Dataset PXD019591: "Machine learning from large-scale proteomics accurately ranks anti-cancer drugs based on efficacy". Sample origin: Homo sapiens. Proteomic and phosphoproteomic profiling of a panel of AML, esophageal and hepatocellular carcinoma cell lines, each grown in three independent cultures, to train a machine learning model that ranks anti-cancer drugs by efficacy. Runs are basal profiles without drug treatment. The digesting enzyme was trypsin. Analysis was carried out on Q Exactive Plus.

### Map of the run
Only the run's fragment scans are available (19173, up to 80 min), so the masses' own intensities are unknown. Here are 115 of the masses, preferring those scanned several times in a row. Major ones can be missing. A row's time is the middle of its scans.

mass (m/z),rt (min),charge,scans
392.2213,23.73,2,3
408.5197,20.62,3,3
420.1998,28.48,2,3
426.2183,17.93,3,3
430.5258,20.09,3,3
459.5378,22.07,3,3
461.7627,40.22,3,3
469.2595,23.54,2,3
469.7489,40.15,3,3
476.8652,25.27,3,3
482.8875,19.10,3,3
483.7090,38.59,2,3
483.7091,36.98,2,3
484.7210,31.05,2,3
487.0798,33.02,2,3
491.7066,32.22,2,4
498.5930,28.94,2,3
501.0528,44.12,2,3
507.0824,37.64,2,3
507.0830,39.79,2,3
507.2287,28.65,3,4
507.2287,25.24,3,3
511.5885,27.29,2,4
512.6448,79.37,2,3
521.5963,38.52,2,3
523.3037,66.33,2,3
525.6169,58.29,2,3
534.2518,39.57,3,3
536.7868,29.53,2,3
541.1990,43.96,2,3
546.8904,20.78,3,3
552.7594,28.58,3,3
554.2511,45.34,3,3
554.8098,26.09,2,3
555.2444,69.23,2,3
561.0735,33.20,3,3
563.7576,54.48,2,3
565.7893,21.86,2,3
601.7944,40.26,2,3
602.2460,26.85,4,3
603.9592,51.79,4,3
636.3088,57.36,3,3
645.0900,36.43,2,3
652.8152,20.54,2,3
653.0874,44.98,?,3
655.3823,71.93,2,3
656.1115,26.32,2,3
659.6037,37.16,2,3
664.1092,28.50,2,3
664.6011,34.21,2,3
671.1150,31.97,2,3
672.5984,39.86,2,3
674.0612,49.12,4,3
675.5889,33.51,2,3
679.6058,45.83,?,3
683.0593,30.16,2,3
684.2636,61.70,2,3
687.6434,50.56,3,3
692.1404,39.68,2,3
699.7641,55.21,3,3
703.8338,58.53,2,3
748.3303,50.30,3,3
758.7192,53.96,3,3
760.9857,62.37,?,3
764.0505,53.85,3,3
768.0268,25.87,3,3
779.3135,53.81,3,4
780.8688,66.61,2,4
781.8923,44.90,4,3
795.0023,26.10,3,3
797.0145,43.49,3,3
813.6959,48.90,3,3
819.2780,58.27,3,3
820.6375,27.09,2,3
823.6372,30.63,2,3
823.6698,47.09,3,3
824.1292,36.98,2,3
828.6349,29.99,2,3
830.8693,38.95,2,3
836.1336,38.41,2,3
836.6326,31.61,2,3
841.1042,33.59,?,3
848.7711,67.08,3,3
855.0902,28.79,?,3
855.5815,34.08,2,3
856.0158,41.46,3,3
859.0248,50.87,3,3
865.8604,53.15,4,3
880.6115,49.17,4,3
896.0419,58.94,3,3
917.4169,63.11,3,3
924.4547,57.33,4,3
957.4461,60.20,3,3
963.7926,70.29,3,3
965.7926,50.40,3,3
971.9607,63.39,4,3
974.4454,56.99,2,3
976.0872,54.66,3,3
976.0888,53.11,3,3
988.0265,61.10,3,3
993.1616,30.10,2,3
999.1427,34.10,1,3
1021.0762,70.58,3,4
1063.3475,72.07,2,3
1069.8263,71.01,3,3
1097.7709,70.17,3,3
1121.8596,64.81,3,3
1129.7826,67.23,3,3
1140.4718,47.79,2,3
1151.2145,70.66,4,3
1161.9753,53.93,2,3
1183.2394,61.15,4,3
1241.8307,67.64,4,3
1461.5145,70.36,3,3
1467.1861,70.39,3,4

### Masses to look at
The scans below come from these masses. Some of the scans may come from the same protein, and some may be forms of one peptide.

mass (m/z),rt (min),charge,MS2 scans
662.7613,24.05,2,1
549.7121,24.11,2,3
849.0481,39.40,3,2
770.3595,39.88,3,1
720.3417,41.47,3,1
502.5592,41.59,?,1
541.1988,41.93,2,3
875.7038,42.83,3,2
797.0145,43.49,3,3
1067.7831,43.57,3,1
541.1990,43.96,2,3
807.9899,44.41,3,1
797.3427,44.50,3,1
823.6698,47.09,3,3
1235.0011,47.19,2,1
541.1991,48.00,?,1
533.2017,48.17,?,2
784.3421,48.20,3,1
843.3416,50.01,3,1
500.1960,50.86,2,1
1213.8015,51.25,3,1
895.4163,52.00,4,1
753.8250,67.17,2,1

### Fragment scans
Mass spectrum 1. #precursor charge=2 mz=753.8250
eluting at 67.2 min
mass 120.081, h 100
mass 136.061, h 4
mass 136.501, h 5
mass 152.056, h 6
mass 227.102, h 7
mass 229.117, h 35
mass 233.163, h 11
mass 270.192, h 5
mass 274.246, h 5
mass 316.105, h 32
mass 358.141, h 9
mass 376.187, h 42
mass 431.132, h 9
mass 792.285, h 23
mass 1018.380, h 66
Explained peaks: 120.08: immonium F; 227.10: PE internal; 229.12: b2; 316.11: y2; 358.14: PEM internal; 376.19: b3; 431.13: y3; 792.29: y6; 1018.38: y8
Assignment: LDFLPEMMVDHC[Carbamidomethyl]
How sure: 99%
Alternatives: none in contention
Source protein: Isoform 4 of CUGBP Elav-like family member 1 (CELF1, Q92879-4)

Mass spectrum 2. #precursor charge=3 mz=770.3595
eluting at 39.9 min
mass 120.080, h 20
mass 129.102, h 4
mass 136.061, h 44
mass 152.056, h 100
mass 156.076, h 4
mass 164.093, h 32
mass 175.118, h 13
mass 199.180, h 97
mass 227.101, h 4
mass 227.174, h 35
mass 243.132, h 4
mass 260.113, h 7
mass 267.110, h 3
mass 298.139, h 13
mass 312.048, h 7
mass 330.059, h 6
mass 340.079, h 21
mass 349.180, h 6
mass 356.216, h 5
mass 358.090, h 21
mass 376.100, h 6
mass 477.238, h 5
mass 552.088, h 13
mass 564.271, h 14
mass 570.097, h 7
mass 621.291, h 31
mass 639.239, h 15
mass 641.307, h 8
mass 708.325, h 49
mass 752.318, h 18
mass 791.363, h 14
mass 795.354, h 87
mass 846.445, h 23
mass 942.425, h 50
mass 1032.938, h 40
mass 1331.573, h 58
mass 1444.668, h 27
Explained peaks: 120.08: immonium F; 175.12: y1; 199.18: a2; 227.17: b2; 243.13: LE internal; 349.18: y3; 356.22: b3; 477.24: y4; 564.27: y5; 621.29: y6; 708.33: y7; 791.36: y15^2; 795.35: y8; 942.43: y9; 1032.94: y20-H2O^2; 1331.57: y13; 1444.67: y14
Assignment: LLEGEDAHLSSSQFSSGSQSSR
How sure: 99%
Alternatives: none in contention
Source protein: Keratin, type I cytoskeletal 14 (KRT14, P02533) (or a close relative), a common contaminant

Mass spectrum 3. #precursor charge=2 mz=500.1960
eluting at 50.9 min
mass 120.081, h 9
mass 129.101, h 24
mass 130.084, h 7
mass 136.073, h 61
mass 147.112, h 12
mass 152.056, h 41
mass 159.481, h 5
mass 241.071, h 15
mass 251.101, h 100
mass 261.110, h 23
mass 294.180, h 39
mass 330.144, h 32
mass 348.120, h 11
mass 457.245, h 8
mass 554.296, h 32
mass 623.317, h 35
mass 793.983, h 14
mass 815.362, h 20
Explained peaks: 120.08: immonium F; 129.10: y1-H2O; 130.08: y1-NH3; 136.07: immonium Y; 147.11: y1; 251.10: a2; 294.18: y2; 348.12: b3-H3PO4; 457.25: y3; 554.30: y4; 623.32: y5-H3PO4
Assignment: DYS[Phospho]PYFK
How sure: 99%
Alternatives: none in contention
Source protein: Keratin, type I cytoskeletal 14 (KRT14, P02533) (or a close relative), a common contaminant

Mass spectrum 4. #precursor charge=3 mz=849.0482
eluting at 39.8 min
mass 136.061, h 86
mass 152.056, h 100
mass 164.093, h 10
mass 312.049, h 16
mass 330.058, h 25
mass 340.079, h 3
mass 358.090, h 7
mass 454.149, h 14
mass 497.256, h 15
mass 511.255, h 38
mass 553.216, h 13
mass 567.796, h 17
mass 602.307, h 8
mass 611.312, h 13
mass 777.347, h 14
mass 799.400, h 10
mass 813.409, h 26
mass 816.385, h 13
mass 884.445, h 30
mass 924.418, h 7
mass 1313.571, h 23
Explained peaks: 511.26: b9^2; 567.80: b10^2; 602.31: b11-H2O^2; 611.31: b11^2; 777.35: y8-H3PO4; 813.41: b7; 816.39: parent-H3PO4^3; 884.45: b8; 924.42: y9-H3PO4; 1313.57: y13-H3PO4
Assignment: RLLEGEDAHLSSSQFSSGSQS[Phospho]SR
How sure: 20%
Alternatives: RLLEGEDAHLSSSQFSSGSQSS[Phospho]R 20%; RLLEGEDAHLSSSQFSSGS[Phospho]QSSR 20%; RLLEGEDAHLSSSQFSS[Phospho]GSQSSR 15%
The fragments leave the site open.
Source protein: Keratin, type I cytoskeletal 14 (KRT14, P02533) (or a close relative), a common contaminant, if the peptide is right

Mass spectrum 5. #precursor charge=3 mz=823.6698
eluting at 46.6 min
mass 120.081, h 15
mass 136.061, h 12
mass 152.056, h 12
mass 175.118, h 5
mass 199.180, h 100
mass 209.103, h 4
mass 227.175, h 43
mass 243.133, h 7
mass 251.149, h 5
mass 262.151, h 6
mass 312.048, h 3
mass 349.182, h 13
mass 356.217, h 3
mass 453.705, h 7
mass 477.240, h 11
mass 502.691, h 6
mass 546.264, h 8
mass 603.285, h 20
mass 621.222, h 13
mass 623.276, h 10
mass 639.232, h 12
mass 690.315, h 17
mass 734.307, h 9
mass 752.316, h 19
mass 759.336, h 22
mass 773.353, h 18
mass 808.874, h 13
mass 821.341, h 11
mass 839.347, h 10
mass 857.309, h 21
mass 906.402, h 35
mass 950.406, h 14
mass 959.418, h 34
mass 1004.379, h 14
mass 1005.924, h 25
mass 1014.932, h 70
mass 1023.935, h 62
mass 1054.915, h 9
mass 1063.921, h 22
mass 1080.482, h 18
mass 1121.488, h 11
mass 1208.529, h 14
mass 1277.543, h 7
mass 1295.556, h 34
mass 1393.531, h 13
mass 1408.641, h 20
Relative to scan 2, the neutral mass is about 159.93 Da heavier. Shared peaks include that scan's b2, b3, y1, y3 and y4.
Explained peaks: 120.08: immonium F; 175.12: y1; 199.18: a2; 227.18: b2; 262.15: y2; 349.18: y3; 356.22: b3; 477.24: y4; 502.69: y9-H3PO4^2; 546.26: y5-H3PO4; 603.29: y6-H3PO4; 690.32: y7-H3PO4; 857.31: y8-H3PO4; 1004.38: y9-H3PO4; 1393.53: y13-H3PO4
Assignment: LLEGEDAHLSSSQFS[Phospho]SGS[Phospho]QSSR
How sure: 95%
Alternatives: none in contention
Source protein: Keratin, type I cytoskeletal 14 (KRT14, P02533) (or a close relative), a common contaminant

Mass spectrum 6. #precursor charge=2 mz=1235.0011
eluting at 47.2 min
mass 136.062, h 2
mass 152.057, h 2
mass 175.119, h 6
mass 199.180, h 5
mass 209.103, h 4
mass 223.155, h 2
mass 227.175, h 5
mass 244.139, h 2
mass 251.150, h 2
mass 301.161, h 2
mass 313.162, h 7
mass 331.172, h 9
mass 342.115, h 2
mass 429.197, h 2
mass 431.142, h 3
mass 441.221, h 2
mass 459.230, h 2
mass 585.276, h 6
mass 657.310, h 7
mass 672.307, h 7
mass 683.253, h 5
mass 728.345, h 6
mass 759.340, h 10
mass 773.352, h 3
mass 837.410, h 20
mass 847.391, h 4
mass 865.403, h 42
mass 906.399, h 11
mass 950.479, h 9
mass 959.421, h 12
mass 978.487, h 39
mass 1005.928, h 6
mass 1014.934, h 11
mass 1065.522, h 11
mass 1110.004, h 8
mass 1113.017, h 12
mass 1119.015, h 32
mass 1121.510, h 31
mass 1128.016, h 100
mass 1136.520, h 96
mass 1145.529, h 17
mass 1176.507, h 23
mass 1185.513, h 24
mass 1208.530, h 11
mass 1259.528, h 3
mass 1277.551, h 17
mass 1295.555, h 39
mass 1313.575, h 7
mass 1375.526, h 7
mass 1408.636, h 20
Explained peaks: 175.12: y1; 199.18: a2; 227.18: b2; 244.14: y2-H3PO4; 331.17: y3-H3PO4; 342.12: y2; 429.20: LEGE internal; 431.14: EGED internal; 459.23: y4-H3PO4; 657.31: b6; 683.25: y6-H3PO4; 728.35: b7; 837.41: a8; 847.39: b8-H2O; 865.40: b8; 978.49: b9; 1065.52: b10
Assignment: LLEGEDAHLSSSQFSSGS[Phospho]QSS[Phospho]R
How sure: 35%
Alternatives: LLEGEDAHLSS[Phospho]SQFSSGSQSS[Phospho]R 15%; LLEGEDAHLSSS[Phospho]QFSSGSQSS[Phospho]R 15%; LLEGEDAHLSSSQFSS[Phospho]GSQSS[Phospho]R 10%
The fragments leave the site open.
Source protein: Keratin, type I cytoskeletal 14 (KRT14, P02533) (or a close relative), a common contaminant, if the peptide is right

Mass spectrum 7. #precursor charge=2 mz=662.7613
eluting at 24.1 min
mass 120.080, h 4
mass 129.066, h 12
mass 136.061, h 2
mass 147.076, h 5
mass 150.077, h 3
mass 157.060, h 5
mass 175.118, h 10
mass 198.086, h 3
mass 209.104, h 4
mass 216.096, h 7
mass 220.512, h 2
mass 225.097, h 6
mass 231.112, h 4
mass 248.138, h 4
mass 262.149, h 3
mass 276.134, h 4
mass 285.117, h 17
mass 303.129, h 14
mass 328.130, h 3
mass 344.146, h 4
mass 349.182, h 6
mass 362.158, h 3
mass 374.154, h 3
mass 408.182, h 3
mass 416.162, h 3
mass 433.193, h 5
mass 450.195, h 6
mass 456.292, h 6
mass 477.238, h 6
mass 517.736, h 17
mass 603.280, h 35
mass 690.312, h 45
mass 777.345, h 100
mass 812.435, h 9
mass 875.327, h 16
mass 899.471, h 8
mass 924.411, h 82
Relative to scan 5, this peptide measures about 1144.48 Da lighter. The peaks in common include that scan's y1, y2, y3 and y4.
Explained peaks: 120.08: immonium F; 147.08: a2; 157.06: b2-H2O; 175.12: y1; 198.09: SQ-H2O internal; 216.10: SQ internal; 248.14: QF-CO internal; 262.15: y2; 276.13: QF internal; 285.12: b3-H2O; 303.13: b3; 349.18: y3; 450.20: b4; 477.24: y4; 603.28: y6-H3PO4; 690.31: y7-H3PO4; 777.35: y8-H3PO4; 875.33: y8; 924.41: y9-H3PO4
Assignment: SSQFSSGS[Phospho]QSSR
How sure: 95%
Alternatives: SSQFSS[Phospho]GSQSSR 5%
The fragments leave the site open.
Source protein: Keratin, type I cytoskeletal 14 (KRT14, P02533) (or a close relative), a common contaminant

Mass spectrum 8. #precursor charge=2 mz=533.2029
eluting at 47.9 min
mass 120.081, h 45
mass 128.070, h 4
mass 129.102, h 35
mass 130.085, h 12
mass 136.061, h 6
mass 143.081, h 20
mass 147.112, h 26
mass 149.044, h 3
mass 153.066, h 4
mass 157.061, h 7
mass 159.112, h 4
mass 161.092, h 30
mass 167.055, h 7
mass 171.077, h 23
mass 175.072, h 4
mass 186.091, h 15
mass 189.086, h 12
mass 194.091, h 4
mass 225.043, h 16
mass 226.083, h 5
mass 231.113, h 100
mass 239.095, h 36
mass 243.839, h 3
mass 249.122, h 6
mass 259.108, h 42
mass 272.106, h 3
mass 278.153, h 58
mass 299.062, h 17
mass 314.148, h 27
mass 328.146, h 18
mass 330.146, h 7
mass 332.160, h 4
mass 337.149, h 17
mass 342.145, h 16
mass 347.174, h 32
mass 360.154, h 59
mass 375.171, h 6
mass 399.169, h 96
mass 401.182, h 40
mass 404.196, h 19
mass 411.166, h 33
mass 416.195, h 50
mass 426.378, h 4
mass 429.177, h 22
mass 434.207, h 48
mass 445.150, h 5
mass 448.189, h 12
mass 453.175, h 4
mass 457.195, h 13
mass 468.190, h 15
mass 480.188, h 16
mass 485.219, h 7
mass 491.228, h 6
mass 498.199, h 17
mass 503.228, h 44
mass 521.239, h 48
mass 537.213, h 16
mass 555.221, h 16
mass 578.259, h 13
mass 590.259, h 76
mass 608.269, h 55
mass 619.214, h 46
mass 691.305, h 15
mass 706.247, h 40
Explained peaks: 120.08: immonium F; 129.10: y1-H2O; 130.09: y1-NH3; 147.11: y1; 157.06: SS-H2O internal; 161.09: TS-CO internal; 171.08: TS-H2O internal; 175.07: SS internal; 189.09: TS internal; 231.11: a2; 249.12: FT internal; 259.11: b2; 278.15: y2; 332.16: a3; 342.15: b3-H2O; 347.17: y3-H3PO4; 360.15: b3; 429.18: b4-H2O; 434.21: y4-H3PO4; 445.15: y3; 521.24: y5-H3PO4; 608.27: y6-H3PO4; 619.21: y5; 706.25: y6
Assignment: [Gln->pyro-Glu]-QFTSSSS[Phospho]MK
How sure: 98%
Alternatives: none in contention
Source protein: Keratin, type I cytoskeletal 14 (KRT14, P02533) (or a close relative), a common contaminant

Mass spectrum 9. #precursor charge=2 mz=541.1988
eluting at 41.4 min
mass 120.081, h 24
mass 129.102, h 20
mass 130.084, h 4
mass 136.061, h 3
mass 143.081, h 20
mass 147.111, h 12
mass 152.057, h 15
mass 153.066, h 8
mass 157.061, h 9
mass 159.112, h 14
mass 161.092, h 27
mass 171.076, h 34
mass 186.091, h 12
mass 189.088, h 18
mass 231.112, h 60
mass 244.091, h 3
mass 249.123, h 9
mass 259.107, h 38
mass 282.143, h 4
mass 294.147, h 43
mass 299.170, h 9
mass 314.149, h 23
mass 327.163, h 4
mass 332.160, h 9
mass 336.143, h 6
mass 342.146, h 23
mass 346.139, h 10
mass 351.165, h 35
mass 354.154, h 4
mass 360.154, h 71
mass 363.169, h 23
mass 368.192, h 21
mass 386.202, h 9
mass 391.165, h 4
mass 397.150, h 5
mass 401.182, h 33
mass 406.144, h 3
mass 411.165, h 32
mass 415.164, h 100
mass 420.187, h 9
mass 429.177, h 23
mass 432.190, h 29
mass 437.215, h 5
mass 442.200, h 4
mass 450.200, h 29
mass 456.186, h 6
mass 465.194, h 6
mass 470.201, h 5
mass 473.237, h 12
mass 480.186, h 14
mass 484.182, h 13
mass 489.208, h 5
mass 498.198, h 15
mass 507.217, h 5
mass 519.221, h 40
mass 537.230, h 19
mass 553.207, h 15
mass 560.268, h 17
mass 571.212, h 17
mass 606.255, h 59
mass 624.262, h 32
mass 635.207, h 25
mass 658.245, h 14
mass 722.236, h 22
Relative to scan 8, the neutral mass is about 15.99 Da heavier. The peaks in common include scan 8's b2, b3 and y1. Shifted by that mass: scan 8's y2 to 294.15, y5 to 635.21, y6 to 722.24.
Explained peaks: 120.08: immonium F; 129.10: y1-H2O; 130.08: y1-NH3; 147.11: y1; 231.11: a2; 259.11: b2; 294.15: y2; 332.16: a3; 342.15: b3-H2O; 360.15: b3; 363.17: y3-H3PO4; 429.18: b4-H2O; 450.20: y4-H3PO4; 537.23: y5-H3PO4; 571.21: y5-CH4SO; 624.26: y6-H3PO4; 635.21: y5; 658.25: y6-CH4SO; 722.24: y6
Assignment: [Gln->pyro-Glu]-QFTSSSS[Phospho]M[Oxidation]K
How sure: 90%
Alternatives: [Gln->pyro-Glu]-QFTSSS[Phospho]SM[Oxidation]K 10%
The fragments leave the site open.
Source protein: Keratin, type I cytoskeletal 14 (KRT14, P02533) (or a close relative), a common contaminant

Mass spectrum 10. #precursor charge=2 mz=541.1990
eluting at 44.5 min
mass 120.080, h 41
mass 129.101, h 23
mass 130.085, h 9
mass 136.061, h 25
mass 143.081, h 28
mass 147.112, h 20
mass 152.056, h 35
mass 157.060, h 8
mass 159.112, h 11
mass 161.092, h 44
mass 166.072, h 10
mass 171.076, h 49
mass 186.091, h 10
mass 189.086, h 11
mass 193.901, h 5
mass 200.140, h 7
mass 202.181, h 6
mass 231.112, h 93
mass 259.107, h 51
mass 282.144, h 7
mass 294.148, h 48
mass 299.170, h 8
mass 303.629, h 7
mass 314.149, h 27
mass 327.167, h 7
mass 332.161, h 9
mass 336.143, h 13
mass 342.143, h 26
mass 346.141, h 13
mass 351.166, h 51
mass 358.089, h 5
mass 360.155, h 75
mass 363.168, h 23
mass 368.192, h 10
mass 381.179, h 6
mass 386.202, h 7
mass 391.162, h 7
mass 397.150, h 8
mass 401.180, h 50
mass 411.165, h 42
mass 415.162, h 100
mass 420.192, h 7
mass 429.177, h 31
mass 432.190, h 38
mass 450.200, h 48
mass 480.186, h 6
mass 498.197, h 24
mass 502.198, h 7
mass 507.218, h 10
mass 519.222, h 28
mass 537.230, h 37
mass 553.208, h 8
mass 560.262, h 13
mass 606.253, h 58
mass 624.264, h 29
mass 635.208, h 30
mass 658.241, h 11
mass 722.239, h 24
The same precursor as scan 9, but 3 min later. Shared peaks include that scan's b2, b3, y1, y2, y5 and y6.
Explained peaks: 120.08: immonium F; 129.10: y1-H2O; 130.09: y1-NH3; 147.11: y1; 161.09: TS-CO internal; 171.08: TS-H2O internal; 189.09: TS internal; 231.11: a2; 259.11: b2; 294.15: y2; 332.16: a3; 342.14: b3-H2O; 360.16: b3; 363.17: y3-H3PO4; 397.15: y3-CH4SO; 429.18: b4-H2O; 450.20: y4-H3PO4; 537.23: y5-H3PO4; 624.26: y6-H3PO4; 635.21: y5; 658.24: y6-CH4SO; 722.24: y6
Assignment: [Gln->pyro-Glu]-QFTSSSS[Phospho]M[Oxidation]K
How sure: 75%
Alternatives: [Gln->pyro-Glu]-QFTSSS[Phospho]SM[Oxidation]K 20%
The fragments leave the site open.
Source protein: Keratin, type I cytoskeletal 14 (KRT14, P02533) (or a close relative), a common contaminant

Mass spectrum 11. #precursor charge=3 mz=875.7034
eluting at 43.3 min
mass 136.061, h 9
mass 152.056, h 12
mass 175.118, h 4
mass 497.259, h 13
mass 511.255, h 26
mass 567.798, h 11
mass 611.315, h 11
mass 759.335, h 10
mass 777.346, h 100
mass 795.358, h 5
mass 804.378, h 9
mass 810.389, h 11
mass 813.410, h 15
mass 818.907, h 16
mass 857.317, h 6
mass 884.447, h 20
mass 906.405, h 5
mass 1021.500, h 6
Explained peaks: 175.12: y1; 511.26: b9^2; 567.80: b10^2; 611.32: b11^2; 777.35: y8-H3PO4; 813.41: b7; 857.32: y8-H2O; 884.45: b8; 1021.50: b9
Assignment: RLLEGEDAHLSSS[Phospho]QFSSGSQSS[Phospho]R
How sure: 5%
Alternatives: RLLEGEDAHLSSS[Phospho]QFSSGS[Phospho]QSSR 5%; RLLEGEDAHLSSS[Phospho]QFSS[Phospho]GSQSSR 5%; RLLEGEDAHLSS[Phospho]SQFSSGSQSS[Phospho]R 5%
The fragments leave the site open.
Source protein: Keratin, type I cytoskeletal 14 (KRT14, P02533) (or a close relative), a common contaminant, if the peptide is right

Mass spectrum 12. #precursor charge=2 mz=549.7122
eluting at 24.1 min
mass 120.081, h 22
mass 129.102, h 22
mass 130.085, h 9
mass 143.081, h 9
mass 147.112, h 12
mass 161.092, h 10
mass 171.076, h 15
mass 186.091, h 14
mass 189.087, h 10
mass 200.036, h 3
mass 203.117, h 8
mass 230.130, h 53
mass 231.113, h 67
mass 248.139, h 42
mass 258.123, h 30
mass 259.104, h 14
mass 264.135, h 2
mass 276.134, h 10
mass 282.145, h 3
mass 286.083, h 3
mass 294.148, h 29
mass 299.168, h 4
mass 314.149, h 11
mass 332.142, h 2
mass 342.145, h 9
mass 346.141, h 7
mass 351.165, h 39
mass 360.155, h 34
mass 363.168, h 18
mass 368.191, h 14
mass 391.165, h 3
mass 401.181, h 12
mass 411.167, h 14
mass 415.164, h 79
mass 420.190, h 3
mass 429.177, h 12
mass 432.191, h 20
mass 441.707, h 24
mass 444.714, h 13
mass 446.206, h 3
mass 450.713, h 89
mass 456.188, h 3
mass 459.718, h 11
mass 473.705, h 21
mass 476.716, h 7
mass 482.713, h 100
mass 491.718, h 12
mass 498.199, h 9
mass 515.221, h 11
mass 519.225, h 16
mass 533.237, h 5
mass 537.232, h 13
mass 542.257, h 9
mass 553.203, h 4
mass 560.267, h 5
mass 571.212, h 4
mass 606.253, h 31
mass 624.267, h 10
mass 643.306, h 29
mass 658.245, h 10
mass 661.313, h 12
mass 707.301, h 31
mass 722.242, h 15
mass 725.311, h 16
Compared with scan 9, this peptide measures about 17.03 Da heavier. Recurring here: that scan's y1, y2 and y6. Shifted by that mass: scan 9's b2 to 276.13.
Explained peaks: 120.08: immonium F; 129.10: y1-H2O; 130.09: y1-NH3; 147.11: y1; 248.14: a2; 258.12: b2-H2O; 259.10: b2-NH3; 276.13: b2; 294.15: y2; 360.16: b3-NH3; 363.17: y3-H3PO4; 446.21: b4-H2O; 533.24: b5-H2O; 537.23: y5-H3PO4; 571.21: y5-CH4SO; 624.27: y6-H3PO4; 658.25: y6-CH4SO; 707.30: b7-H3PO4; 722.24: y6; 725.31: y7-H3PO4
Assignment: QFTSSSS[Phospho]M[Oxidation]K
How sure: 60%
Alternatives: QFTSS[Phospho]SSM[Oxidation]K 20%; QFTSSS[Phospho]SM[Oxidation]K 10%; QFTS[Phospho]SSSM[Oxidation]K 5%
The fragments leave the site open.
Source protein: Keratin, type I cytoskeletal 14 (KRT14, P02533) (or a close relative), a common contaminant

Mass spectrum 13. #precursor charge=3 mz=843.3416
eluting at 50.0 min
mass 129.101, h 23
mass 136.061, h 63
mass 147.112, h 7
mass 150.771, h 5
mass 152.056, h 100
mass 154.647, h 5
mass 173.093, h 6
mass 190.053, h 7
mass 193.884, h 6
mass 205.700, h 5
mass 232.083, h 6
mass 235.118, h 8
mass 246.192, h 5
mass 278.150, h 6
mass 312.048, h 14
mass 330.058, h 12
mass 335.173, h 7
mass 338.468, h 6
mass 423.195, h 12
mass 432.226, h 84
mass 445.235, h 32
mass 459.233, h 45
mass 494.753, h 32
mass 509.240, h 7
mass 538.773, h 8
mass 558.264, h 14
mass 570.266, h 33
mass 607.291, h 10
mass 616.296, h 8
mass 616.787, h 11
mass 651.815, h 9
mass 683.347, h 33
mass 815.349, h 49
Explained peaks: 129.10: y1-H2O; 147.11: y1; 235.12: PH internal; 278.15: y2; 335.17: y3; 423.20: b4; 432.23: y4; 459.23: b8^2; 494.75: b9^2; 558.26: y6-H3PO4; 570.27: b5; 616.30: b12-H2O^2; 651.82: b13-H2O^2; 683.35: b6; 815.35: y8-H3PO4
Assignment: DGLHFLPHASSSAQS[Phospho]PC[Carbamidomethyl]GS[Phospho]PGMK
How sure: 50%
Alternatives: DGLHFLPHASSS[Phospho]AQSPC[Carbamidomethyl]GS[Phospho]PGMK 20%; DGLHFLPHASS[Phospho]SAQSPC[Carbamidomethyl]GS[Phospho]PGMK 15%; DGLHFLPHAS[Phospho]SSAQSPC[Carbamidomethyl]GS[Phospho]PGMK 10%
The fragments leave the site open.
Source protein: Girdin (CCDC88A, Q3V6T2)

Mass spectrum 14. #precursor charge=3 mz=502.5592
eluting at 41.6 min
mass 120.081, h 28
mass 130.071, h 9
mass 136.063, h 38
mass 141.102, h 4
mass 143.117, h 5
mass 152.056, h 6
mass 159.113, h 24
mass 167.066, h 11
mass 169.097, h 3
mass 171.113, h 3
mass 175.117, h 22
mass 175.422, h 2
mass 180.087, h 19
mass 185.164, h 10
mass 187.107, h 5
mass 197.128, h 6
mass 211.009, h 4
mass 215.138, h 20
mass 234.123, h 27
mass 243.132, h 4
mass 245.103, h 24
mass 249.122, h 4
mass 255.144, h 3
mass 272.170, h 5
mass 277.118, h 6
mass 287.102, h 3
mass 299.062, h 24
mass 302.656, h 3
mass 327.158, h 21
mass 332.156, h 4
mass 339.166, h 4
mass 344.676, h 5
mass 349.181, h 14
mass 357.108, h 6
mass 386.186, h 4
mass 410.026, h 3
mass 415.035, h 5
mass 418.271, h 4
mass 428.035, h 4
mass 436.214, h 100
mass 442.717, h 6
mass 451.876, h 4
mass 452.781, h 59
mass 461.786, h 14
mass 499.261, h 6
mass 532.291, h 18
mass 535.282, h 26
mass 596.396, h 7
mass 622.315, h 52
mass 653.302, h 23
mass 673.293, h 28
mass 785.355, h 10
Explained peaks: 141.10: a2; 169.10: b2; 175.12: y1; 302.66: y6-H2O^2; 332.16: y3-NH3; 339.17: b4-H3PO4; 349.18: y3; 436.21: y4; 535.28: y5; 622.32: y6; 673.29: b8-H3PO4
Assignment: APS[Phospho]TYGGGLSVSSSR
How sure: 50%
Alternatives: APST[Phospho]YGGGLSVSSSR 40%
The fragments leave the site open.
Source protein: Keratin, type I cytoskeletal 14 (KRT14, P02533) (or a close relative), a common contaminant

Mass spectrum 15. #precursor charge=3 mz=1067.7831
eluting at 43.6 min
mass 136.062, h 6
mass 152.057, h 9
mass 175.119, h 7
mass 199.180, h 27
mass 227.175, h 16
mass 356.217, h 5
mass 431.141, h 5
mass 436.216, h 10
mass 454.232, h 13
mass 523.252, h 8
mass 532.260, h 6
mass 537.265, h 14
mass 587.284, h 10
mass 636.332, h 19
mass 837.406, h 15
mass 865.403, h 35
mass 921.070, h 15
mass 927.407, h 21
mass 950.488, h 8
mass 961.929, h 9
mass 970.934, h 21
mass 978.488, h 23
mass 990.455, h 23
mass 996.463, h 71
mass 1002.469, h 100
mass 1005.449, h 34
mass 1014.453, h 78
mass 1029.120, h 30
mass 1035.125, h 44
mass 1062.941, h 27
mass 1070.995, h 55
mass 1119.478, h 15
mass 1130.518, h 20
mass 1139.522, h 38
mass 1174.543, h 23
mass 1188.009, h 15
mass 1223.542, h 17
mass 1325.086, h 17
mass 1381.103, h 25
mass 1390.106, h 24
Explained peaks: 175.12: y1; 199.18: a2; 227.18: b2; 356.22: b3; 431.14: EGED internal; 436.22: y4; 454.23: y8^2; 532.26: y10-H3PO4^2; 537.27: y5; 636.33: y6; 837.41: a8; 865.40: b8; 950.49: a9; 978.49: b9; 1035.13: parent-H3PO4^3
Assignment: LLEGEDAHLS[Phospho]SSQFSSGSQSS[Phospho]RDVTSSSR
How sure: 5%
Alternatives: LLEGEDAHLSSSQFS[Phospho]SGSQSS[Phospho]RDVTSSSR 5%; LLEGEDAHLSSSQFSS[Phospho]GSQSS[Phospho]RDVTSSSR 5%; LLEGEDAHLSSS[Phospho]QFSSGSQSS[Phospho]RDVTSSSR 5%
The fragments leave the site open.
Source protein: Keratin, type I cytoskeletal 14 (KRT14, P02533) (or a close relative), a common contaminant, if the peptide is right

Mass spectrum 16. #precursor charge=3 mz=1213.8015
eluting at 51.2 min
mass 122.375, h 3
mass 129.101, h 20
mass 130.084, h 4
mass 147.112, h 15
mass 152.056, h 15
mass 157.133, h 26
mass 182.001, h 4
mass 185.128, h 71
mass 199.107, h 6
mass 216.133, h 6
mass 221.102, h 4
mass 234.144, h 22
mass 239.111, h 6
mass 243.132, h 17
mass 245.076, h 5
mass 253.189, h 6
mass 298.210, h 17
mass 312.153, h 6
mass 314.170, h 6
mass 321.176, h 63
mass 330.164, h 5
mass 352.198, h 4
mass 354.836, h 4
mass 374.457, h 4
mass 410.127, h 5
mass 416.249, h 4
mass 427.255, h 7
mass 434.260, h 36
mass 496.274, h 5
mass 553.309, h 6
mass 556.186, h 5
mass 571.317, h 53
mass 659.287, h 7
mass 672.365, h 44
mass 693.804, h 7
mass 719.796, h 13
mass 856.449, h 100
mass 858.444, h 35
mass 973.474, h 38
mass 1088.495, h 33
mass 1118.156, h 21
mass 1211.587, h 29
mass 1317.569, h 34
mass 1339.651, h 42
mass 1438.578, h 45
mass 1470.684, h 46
Explained peaks: 129.10: y1-H2O; 130.08: y1-NH3; 147.11: y1; 157.13: a2; 185.13: b2; 216.13: y2-H2O; 234.14: y2; 243.13: LE internal; 298.21: b3; 312.15: LES-H2O internal; 314.17: ALE internal; 321.18: y3; 330.16: LES internal; 352.20: THL internal; 416.25: y4-H2O; 427.26: b4; 434.26: y4; 496.27: b5-H2O; 553.31: y5-H2O; 571.32: y5; 659.29: y12^2; 672.37: y6; 693.80: y13-H3PO4^2; 856.45: b8; 858.44: y7; 973.47: y8; 1088.50: y9; 1211.59: b11; 1317.57: y12; 1339.65: b12; 1470.68: b13
Assignment: IALESEGRPEEQMES[Phospho]DNC[Carbamidomethyl]S[Phospho]GGDDDWTHLSSK
How sure: 99%
Alternatives: none in contention
Source protein: Sequestosome-1 (SQSTM1, Q13501)

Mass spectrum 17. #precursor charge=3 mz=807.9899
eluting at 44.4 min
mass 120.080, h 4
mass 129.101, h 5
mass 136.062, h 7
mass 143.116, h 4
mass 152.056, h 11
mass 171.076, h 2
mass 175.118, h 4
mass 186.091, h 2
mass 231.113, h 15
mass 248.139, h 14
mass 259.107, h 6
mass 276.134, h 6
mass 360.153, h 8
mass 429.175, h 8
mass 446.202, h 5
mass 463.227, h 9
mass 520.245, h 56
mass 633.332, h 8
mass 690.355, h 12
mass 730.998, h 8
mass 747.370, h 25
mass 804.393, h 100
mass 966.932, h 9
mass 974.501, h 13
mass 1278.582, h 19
Explained peaks: 120.08: immonium F; 175.12: y1; 248.14: a2; 259.11: b2-NH3; 276.13: b2; 360.15: b3-NH3; 446.20: b4-H2O; 463.23: y5; 520.25: y6; 633.33: y7; 690.36: y8; 747.37: y9; 804.39: y10; 974.50: y12; 1278.58: y15
Assignment: QFTSSS[Phospho]S[Phospho]MKGSC[Carbamidomethyl]GIGGGIGGGSSR
How sure: 15%
Alternatives: QFTS[Phospho]SS[Phospho]SMKGSC[Carbamidomethyl]GIGGGIGGGSSR 15%; QFTS[Phospho]SSS[Phospho]MKGSC[Carbamidomethyl]GIGGGIGGGSSR 10%; QFTS[Phospho]S[Phospho]SSMKGSC[Carbamidomethyl]GIGGGIGGGSSR 10%
The fragments leave the site open.
Source protein: Keratin, type I cytoskeletal 14 (KRT14, P02533) (or a close relative), a common contaminant, if the peptide is right

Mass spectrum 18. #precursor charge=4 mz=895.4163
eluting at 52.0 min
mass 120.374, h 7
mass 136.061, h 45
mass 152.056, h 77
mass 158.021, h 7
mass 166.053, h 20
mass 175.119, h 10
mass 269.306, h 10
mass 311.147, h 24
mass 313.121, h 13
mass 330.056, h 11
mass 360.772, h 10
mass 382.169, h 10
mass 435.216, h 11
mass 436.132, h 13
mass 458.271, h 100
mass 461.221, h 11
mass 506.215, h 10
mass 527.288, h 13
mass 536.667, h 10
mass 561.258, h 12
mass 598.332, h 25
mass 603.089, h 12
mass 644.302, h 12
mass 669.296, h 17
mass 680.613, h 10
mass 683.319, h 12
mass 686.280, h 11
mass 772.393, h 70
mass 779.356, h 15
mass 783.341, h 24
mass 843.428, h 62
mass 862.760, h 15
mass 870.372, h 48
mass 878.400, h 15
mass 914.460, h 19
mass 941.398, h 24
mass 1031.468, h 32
Explained peaks: 175.12: y1; 458.27: y4; 461.22: b8^2; 527.29: y5-H3PO4; 598.33: y6-H3PO4; 772.39: y8-H3PO4; 783.34: y7; 843.43: y9-H3PO4; 870.37: y8; 914.46: y10-H3PO4; 941.40: y9
Assignment: INKTS[Phospho]PVTASDPAGPSYAAATLQASSAASSAS[Phospho]PVSR
How sure: 50%
Alternatives: INKTSPVTAS[Phospho]DPAGPSYAAATLQASSAASSAS[Phospho]PVSR 15%; INKT[Phospho]SPVTASDPAGPSYAAATLQASSAASSAS[Phospho]PVSR 5%; INKTSPVTASDPAGPSY[Phospho]AAATLQASSAASSAS[Phospho]PVSR 5%
The fragments leave the site open.
Source protein: DNA repair protein XRCC1 (XRCC1, P18887), if the peptide is right

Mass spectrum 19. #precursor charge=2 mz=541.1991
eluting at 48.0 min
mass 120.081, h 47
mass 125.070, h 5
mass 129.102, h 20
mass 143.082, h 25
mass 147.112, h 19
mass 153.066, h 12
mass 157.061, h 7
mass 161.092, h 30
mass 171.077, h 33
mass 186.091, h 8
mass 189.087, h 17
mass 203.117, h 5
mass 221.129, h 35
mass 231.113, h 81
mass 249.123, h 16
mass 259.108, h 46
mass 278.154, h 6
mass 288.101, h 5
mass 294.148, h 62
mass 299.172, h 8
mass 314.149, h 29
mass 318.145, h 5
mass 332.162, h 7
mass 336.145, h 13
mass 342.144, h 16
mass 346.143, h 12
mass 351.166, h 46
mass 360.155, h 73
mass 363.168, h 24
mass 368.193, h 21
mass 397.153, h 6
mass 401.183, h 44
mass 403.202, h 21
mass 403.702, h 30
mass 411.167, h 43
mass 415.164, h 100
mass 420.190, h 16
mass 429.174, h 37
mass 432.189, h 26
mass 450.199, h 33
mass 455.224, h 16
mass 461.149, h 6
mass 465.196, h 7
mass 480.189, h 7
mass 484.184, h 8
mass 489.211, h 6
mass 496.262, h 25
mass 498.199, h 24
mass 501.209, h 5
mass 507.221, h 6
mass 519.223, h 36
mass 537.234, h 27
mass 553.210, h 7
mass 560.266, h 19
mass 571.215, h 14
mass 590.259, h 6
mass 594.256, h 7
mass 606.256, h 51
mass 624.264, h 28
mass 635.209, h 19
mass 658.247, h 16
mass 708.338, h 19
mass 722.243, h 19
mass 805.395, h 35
Same precursor as scan 9, but 7 min later. Recurring here: scan 9's b2, b3, y1, y2, y5 and y6.
Explained peaks: 120.08: immonium F; 129.10: y1-H2O; 147.11: y1; 231.11: a2; 259.11: b2; 294.15: y2; 332.16: a3; 342.14: b3-H2O; 360.16: b3; 363.17: y3-H3PO4; 429.17: b4-H2O; 450.20: y4-H3PO4; 461.15: y3; 484.18: y4-CH4SO; 537.23: y5-H3PO4; 571.22: y5-CH4SO; 624.26: y6-H3PO4; 635.21: y5; 658.25: y6-CH4SO; 722.24: y6
Assignment: [Gln->pyro-Glu]-QFTSSSS[Phospho]M[Oxidation]K
How sure: 98%
Alternatives: none in contention
Source protein: Keratin, type I cytoskeletal 14 (KRT14, P02533) (or a close relative), a common contaminant

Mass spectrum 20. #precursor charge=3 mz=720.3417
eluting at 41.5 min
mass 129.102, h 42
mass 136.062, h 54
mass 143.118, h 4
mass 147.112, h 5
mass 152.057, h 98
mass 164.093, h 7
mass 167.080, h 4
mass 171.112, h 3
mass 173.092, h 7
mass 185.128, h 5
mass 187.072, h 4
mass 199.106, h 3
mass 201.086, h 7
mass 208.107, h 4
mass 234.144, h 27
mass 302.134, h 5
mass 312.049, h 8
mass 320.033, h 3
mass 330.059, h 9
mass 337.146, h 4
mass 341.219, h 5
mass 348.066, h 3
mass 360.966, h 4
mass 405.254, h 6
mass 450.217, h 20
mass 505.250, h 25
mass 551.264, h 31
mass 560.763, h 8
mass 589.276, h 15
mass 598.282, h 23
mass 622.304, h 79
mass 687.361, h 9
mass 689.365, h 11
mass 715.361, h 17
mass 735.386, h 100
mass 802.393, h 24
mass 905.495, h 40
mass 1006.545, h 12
Explained peaks: 129.10: y1-H2O; 143.12: GI-CO internal; 147.11: y1; 171.11: GI internal; 173.09: y3-H2O^2; 185.13: LA internal; 187.07: AD internal; 199.11: PT internal; 201.09: AE internal; 234.14: y2; 302.13: TAE internal; 450.22: y4; 551.26: y5; 622.30: y6; 687.36: a7; 715.36: b7; 735.39: y7; 802.39: b8; 905.50: y9; 1006.55: y10
Assignment: KVTAEADSSS[Phospho]PTGILATSESK
How sure: 75%
Alternatives: KVTAEADSS[Phospho]SPTGILATSESK 20%
The fragments leave the site open.
Source protein: Shootin-1 (SHTN1, A0MZ66)

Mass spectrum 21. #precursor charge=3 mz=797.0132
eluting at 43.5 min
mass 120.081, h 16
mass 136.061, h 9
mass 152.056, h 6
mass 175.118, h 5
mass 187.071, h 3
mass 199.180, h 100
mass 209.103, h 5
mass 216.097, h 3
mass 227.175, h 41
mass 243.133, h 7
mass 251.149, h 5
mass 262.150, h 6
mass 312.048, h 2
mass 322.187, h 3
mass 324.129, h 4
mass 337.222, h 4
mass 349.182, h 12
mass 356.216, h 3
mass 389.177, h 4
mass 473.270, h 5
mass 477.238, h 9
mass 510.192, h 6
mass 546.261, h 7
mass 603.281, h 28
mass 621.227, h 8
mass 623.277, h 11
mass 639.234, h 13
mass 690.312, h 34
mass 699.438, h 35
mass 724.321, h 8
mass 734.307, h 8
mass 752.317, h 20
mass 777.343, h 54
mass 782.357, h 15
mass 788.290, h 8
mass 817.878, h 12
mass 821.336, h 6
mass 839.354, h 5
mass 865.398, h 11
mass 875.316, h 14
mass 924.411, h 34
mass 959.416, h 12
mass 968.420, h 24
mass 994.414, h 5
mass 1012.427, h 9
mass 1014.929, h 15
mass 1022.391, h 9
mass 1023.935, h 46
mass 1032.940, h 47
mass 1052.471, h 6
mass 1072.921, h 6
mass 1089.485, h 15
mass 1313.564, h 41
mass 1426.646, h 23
Compared with scan 5, this peptide measures about 79.97 Da lighter. Shared peaks include scan 5's b2, b3, y1, y2, y3 and y4.
Explained peaks: 120.08: immonium F; 175.12: y1; 187.07: EG internal; 199.18: a2; 209.10: AH internal; 216.10: SQ internal; 227.18: b2; 243.13: LE internal; 251.15: HL internal; 262.15: y2; 322.19: AHL internal; 324.13: DAH internal; 349.18: y3; 356.22: b3; 389.18: y8-H3PO4^2; 477.24: y4; 546.26: y5-H3PO4; 603.28: y6-H3PO4; 690.31: y7-H3PO4; 777.34: y8-H3PO4; 782.36: y15-H3PO4^2; 788.29: y7; 817.88: y16-H3PO4^2; 865.40: b8; 875.32: y8; 924.41: y9-H3PO4; 968.42: y19-H3PO4^2; 1022.39: y9; 1032.94: y20-H3PO4^2; 1052.47: y10-H3PO4; 1072.92: y20-H2O^2; 1089.49: y21-H3PO4^2; 1313.56: y13-H3PO4; 1426.65: y14-H3PO4
Assignment: LLEGEDAHLSSSQFSSGS[Phospho]QSSR
How sure: 98%
Alternatives: none in contention
Source protein: Keratin, type I cytoskeletal 14 (KRT14, P02533) (or a close relative), a common contaminant

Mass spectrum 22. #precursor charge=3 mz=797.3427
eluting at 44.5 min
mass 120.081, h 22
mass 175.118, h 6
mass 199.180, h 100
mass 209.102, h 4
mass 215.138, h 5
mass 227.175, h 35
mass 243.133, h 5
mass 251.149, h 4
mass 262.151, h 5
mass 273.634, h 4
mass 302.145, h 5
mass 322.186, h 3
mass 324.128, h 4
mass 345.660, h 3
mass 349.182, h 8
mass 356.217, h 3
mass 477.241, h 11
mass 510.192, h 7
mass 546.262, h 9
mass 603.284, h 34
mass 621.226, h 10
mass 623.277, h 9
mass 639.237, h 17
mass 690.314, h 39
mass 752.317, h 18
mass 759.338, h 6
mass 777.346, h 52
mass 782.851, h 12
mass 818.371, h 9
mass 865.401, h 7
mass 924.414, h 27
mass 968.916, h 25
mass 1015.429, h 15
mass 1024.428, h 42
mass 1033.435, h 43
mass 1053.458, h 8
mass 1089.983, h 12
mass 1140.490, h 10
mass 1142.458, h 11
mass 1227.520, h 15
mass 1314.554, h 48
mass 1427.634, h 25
Against scan 21, this peptide measures about 0.99 Da heavier. Recurring here: that scan's b2, b3, b8, y1, y2, y3 and y4.
Explained peaks: 120.08: immonium F; 175.12: y1; 199.18: a2; 209.10: AH internal; 215.14: LE-CO internal; 227.18: b2; 243.13: LE internal; 251.15: HL internal; 262.15: y2; 273.63: y5-H2O^2; 302.15: y6-H2O^2; 322.19: AHL internal; 324.13: DAH internal; 345.66: y7-H2O^2; 349.18: y3; 356.22: b3; 477.24: y4; 546.26: y5-H2O; 603.28: y6-H2O; 623.28: y12^2; 690.31: y7-H2O; 777.35: y8-H2O; 782.85: y15-H3PO4^2; 818.37: y16-H3PO4^2; 865.40: b8; 924.41: y9-H2O; 968.92: y19-H3PO4^2; 1033.44: y20-H3PO4^2; 1053.46: y10-H2O; 1089.98: y21-H3PO4^2; 1140.49: y11-H2O; 1227.52: y12-H2O; 1314.55: y13-H3PO4; 1427.63: y14-H3PO4
Assignment: LLEGEDAHLS[Phospho]SSQ[Deamidated]FSSGSQSSR
How sure: 80%
Alternatives: none in contention
Source protein: Keratin, type I cytoskeletal 14 (KRT14, P02533) (or a close relative), a common contaminant, if the peptide is right

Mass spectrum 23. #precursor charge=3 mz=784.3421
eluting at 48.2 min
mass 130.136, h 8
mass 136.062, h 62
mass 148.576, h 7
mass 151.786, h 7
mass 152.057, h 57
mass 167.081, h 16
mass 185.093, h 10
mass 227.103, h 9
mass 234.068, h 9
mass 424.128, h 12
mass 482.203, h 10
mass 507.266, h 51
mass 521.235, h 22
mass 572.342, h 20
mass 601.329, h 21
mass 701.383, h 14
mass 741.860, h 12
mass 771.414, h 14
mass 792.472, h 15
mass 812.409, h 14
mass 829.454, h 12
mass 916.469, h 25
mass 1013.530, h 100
Explained peaks: 167.08: PS-H2O internal; 185.09: PS internal; 227.10: PE internal; 507.27: y10^2; 572.34: y6; 701.38: y7; 812.41: y8-NH3; 829.45: y8; 916.47: y9; 1013.53: y10
Assignment: QMPESEGPSS[Phospho]LDPSQEGPTGLK
How sure: 20%
Alternatives: QMPESEGPS[Phospho]SLDPSQEGPTGLK 20%; QMPES[Phospho]EGPSSLDPSQEGPTGLK 15%
The fragments leave the site open.
Source protein: Sequestosome-1 (SQSTM1, Q13501), if the peptide is right

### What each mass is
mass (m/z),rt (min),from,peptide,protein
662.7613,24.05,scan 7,SSQFSSGS[Phospho]QSSR (site uncertain),"KRT14 (or a close relative), a contaminant"
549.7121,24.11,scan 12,QFTSSSS[Phospho]M[Oxidation]K (site uncertain),"KRT14 (or a close relative), a contaminant"
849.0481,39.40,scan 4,RLLEGEDAHLSSSQFSSGSQS[Phospho]SR (only a guess),"KRT14 (or a close relative), a contaminant, if the peptide is right"
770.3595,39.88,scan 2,LLEGEDAHLSSSQFSSGSQSSR,"KRT14 (or a close relative), a contaminant"
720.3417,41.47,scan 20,KVTAEADSSS[Phospho]PTGILATSESK (site uncertain),SHTN1
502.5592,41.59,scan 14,APS[Phospho]TYGGGLSVSSSR (site uncertain),"KRT14 (or a close relative), a contaminant"
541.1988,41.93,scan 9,[Gln->pyro-Glu]-QFTSSSS[Phospho]M[Oxidation]K (site uncertain),"KRT14 (or a close relative), a contaminant"
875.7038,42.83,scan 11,RLLEGEDAHLSSS[Phospho]QFSSGSQSS[Phospho]R (only a guess),"KRT14 (or a close relative), a contaminant, if the peptide is right"
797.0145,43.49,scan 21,LLEGEDAHLSSSQFSSGS[Phospho]QSSR,"KRT14 (or a close relative), a contaminant"
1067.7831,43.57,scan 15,LLEGEDAHLS[Phospho]SSQFSSGSQSS[Phospho]RDVTSSSR (only a guess),"KRT14 (or a close relative), a contaminant, if the peptide is right"
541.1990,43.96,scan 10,[Gln->pyro-Glu]-QFTSSSS[Phospho]M[Oxidation]K (site uncertain),"KRT14 (or a close relative), a contaminant"
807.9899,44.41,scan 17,QFTSSS[Phospho]S[Phospho]MKGSC[Carbamidomethyl]GIGGGIGGGSSR (only a guess),"KRT14 (or a close relative), a contaminant, if the peptide is right"
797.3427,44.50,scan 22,LLEGEDAHLS[Phospho]SSQ[Deamidated]FSSGSQSSR (uncertain),"KRT14 (or a close relative), a contaminant, if the peptide is right"
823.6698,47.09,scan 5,LLEGEDAHLSSSQFS[Phospho]SGS[Phospho]QSSR,"KRT14 (or a close relative), a contaminant"
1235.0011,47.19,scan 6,LLEGEDAHLSSSQFSSGS[Phospho]QSS[Phospho]R (only a guess),"KRT14 (or a close relative), a contaminant, if the peptide is right"
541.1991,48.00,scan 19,[Gln->pyro-Glu]-QFTSSSS[Phospho]M[Oxidation]K,"KRT14 (or a close relative), a contaminant"
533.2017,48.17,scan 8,[Gln->pyro-Glu]-QFTSSSS[Phospho]MK,"KRT14 (or a close relative), a contaminant"
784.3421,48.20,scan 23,QMPESEGPSS[Phospho]LDPSQEGPTGLK (only a guess),"SQSTM1, if the peptide is right"
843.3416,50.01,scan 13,DGLHFLPHASSSAQS[Phospho]PC[Carbamidomethyl]GS[Phospho]PGMK (site uncertain),CCDC88A
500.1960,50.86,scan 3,DYS[Phospho]PYFK,"KRT14 (or a close relative), a contaminant"
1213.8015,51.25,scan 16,IALESEGRPEEQMES[Phospho]DNC[Carbamidomethyl]S[Phospho]GGDDDWTHLSSK,SQSTM1
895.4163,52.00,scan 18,INKTS[Phospho]PVTASDPAGPSYAAATLQASSAASSAS[Phospho]PVSR (only a guess),"XRCC1, if the peptide is right"
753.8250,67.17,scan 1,LDFLPEMMVDHC[Carbamidomethyl],CELF1

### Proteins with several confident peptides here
- Scans 2, 3, 5, 7, 8, 9, 10, 12, 14, 19 and 21: 5 peptides of Keratin, type I cytoskeletal 14 (KRT14, P02533), a common contaminant. These scans cover residues 7-15, 42-56, 161-167 and 418-439 of its 472 residues. 2 of the peptides could also come from a close relative. Scans 4, 6, 11, 15, 17 and 22 may belong here too.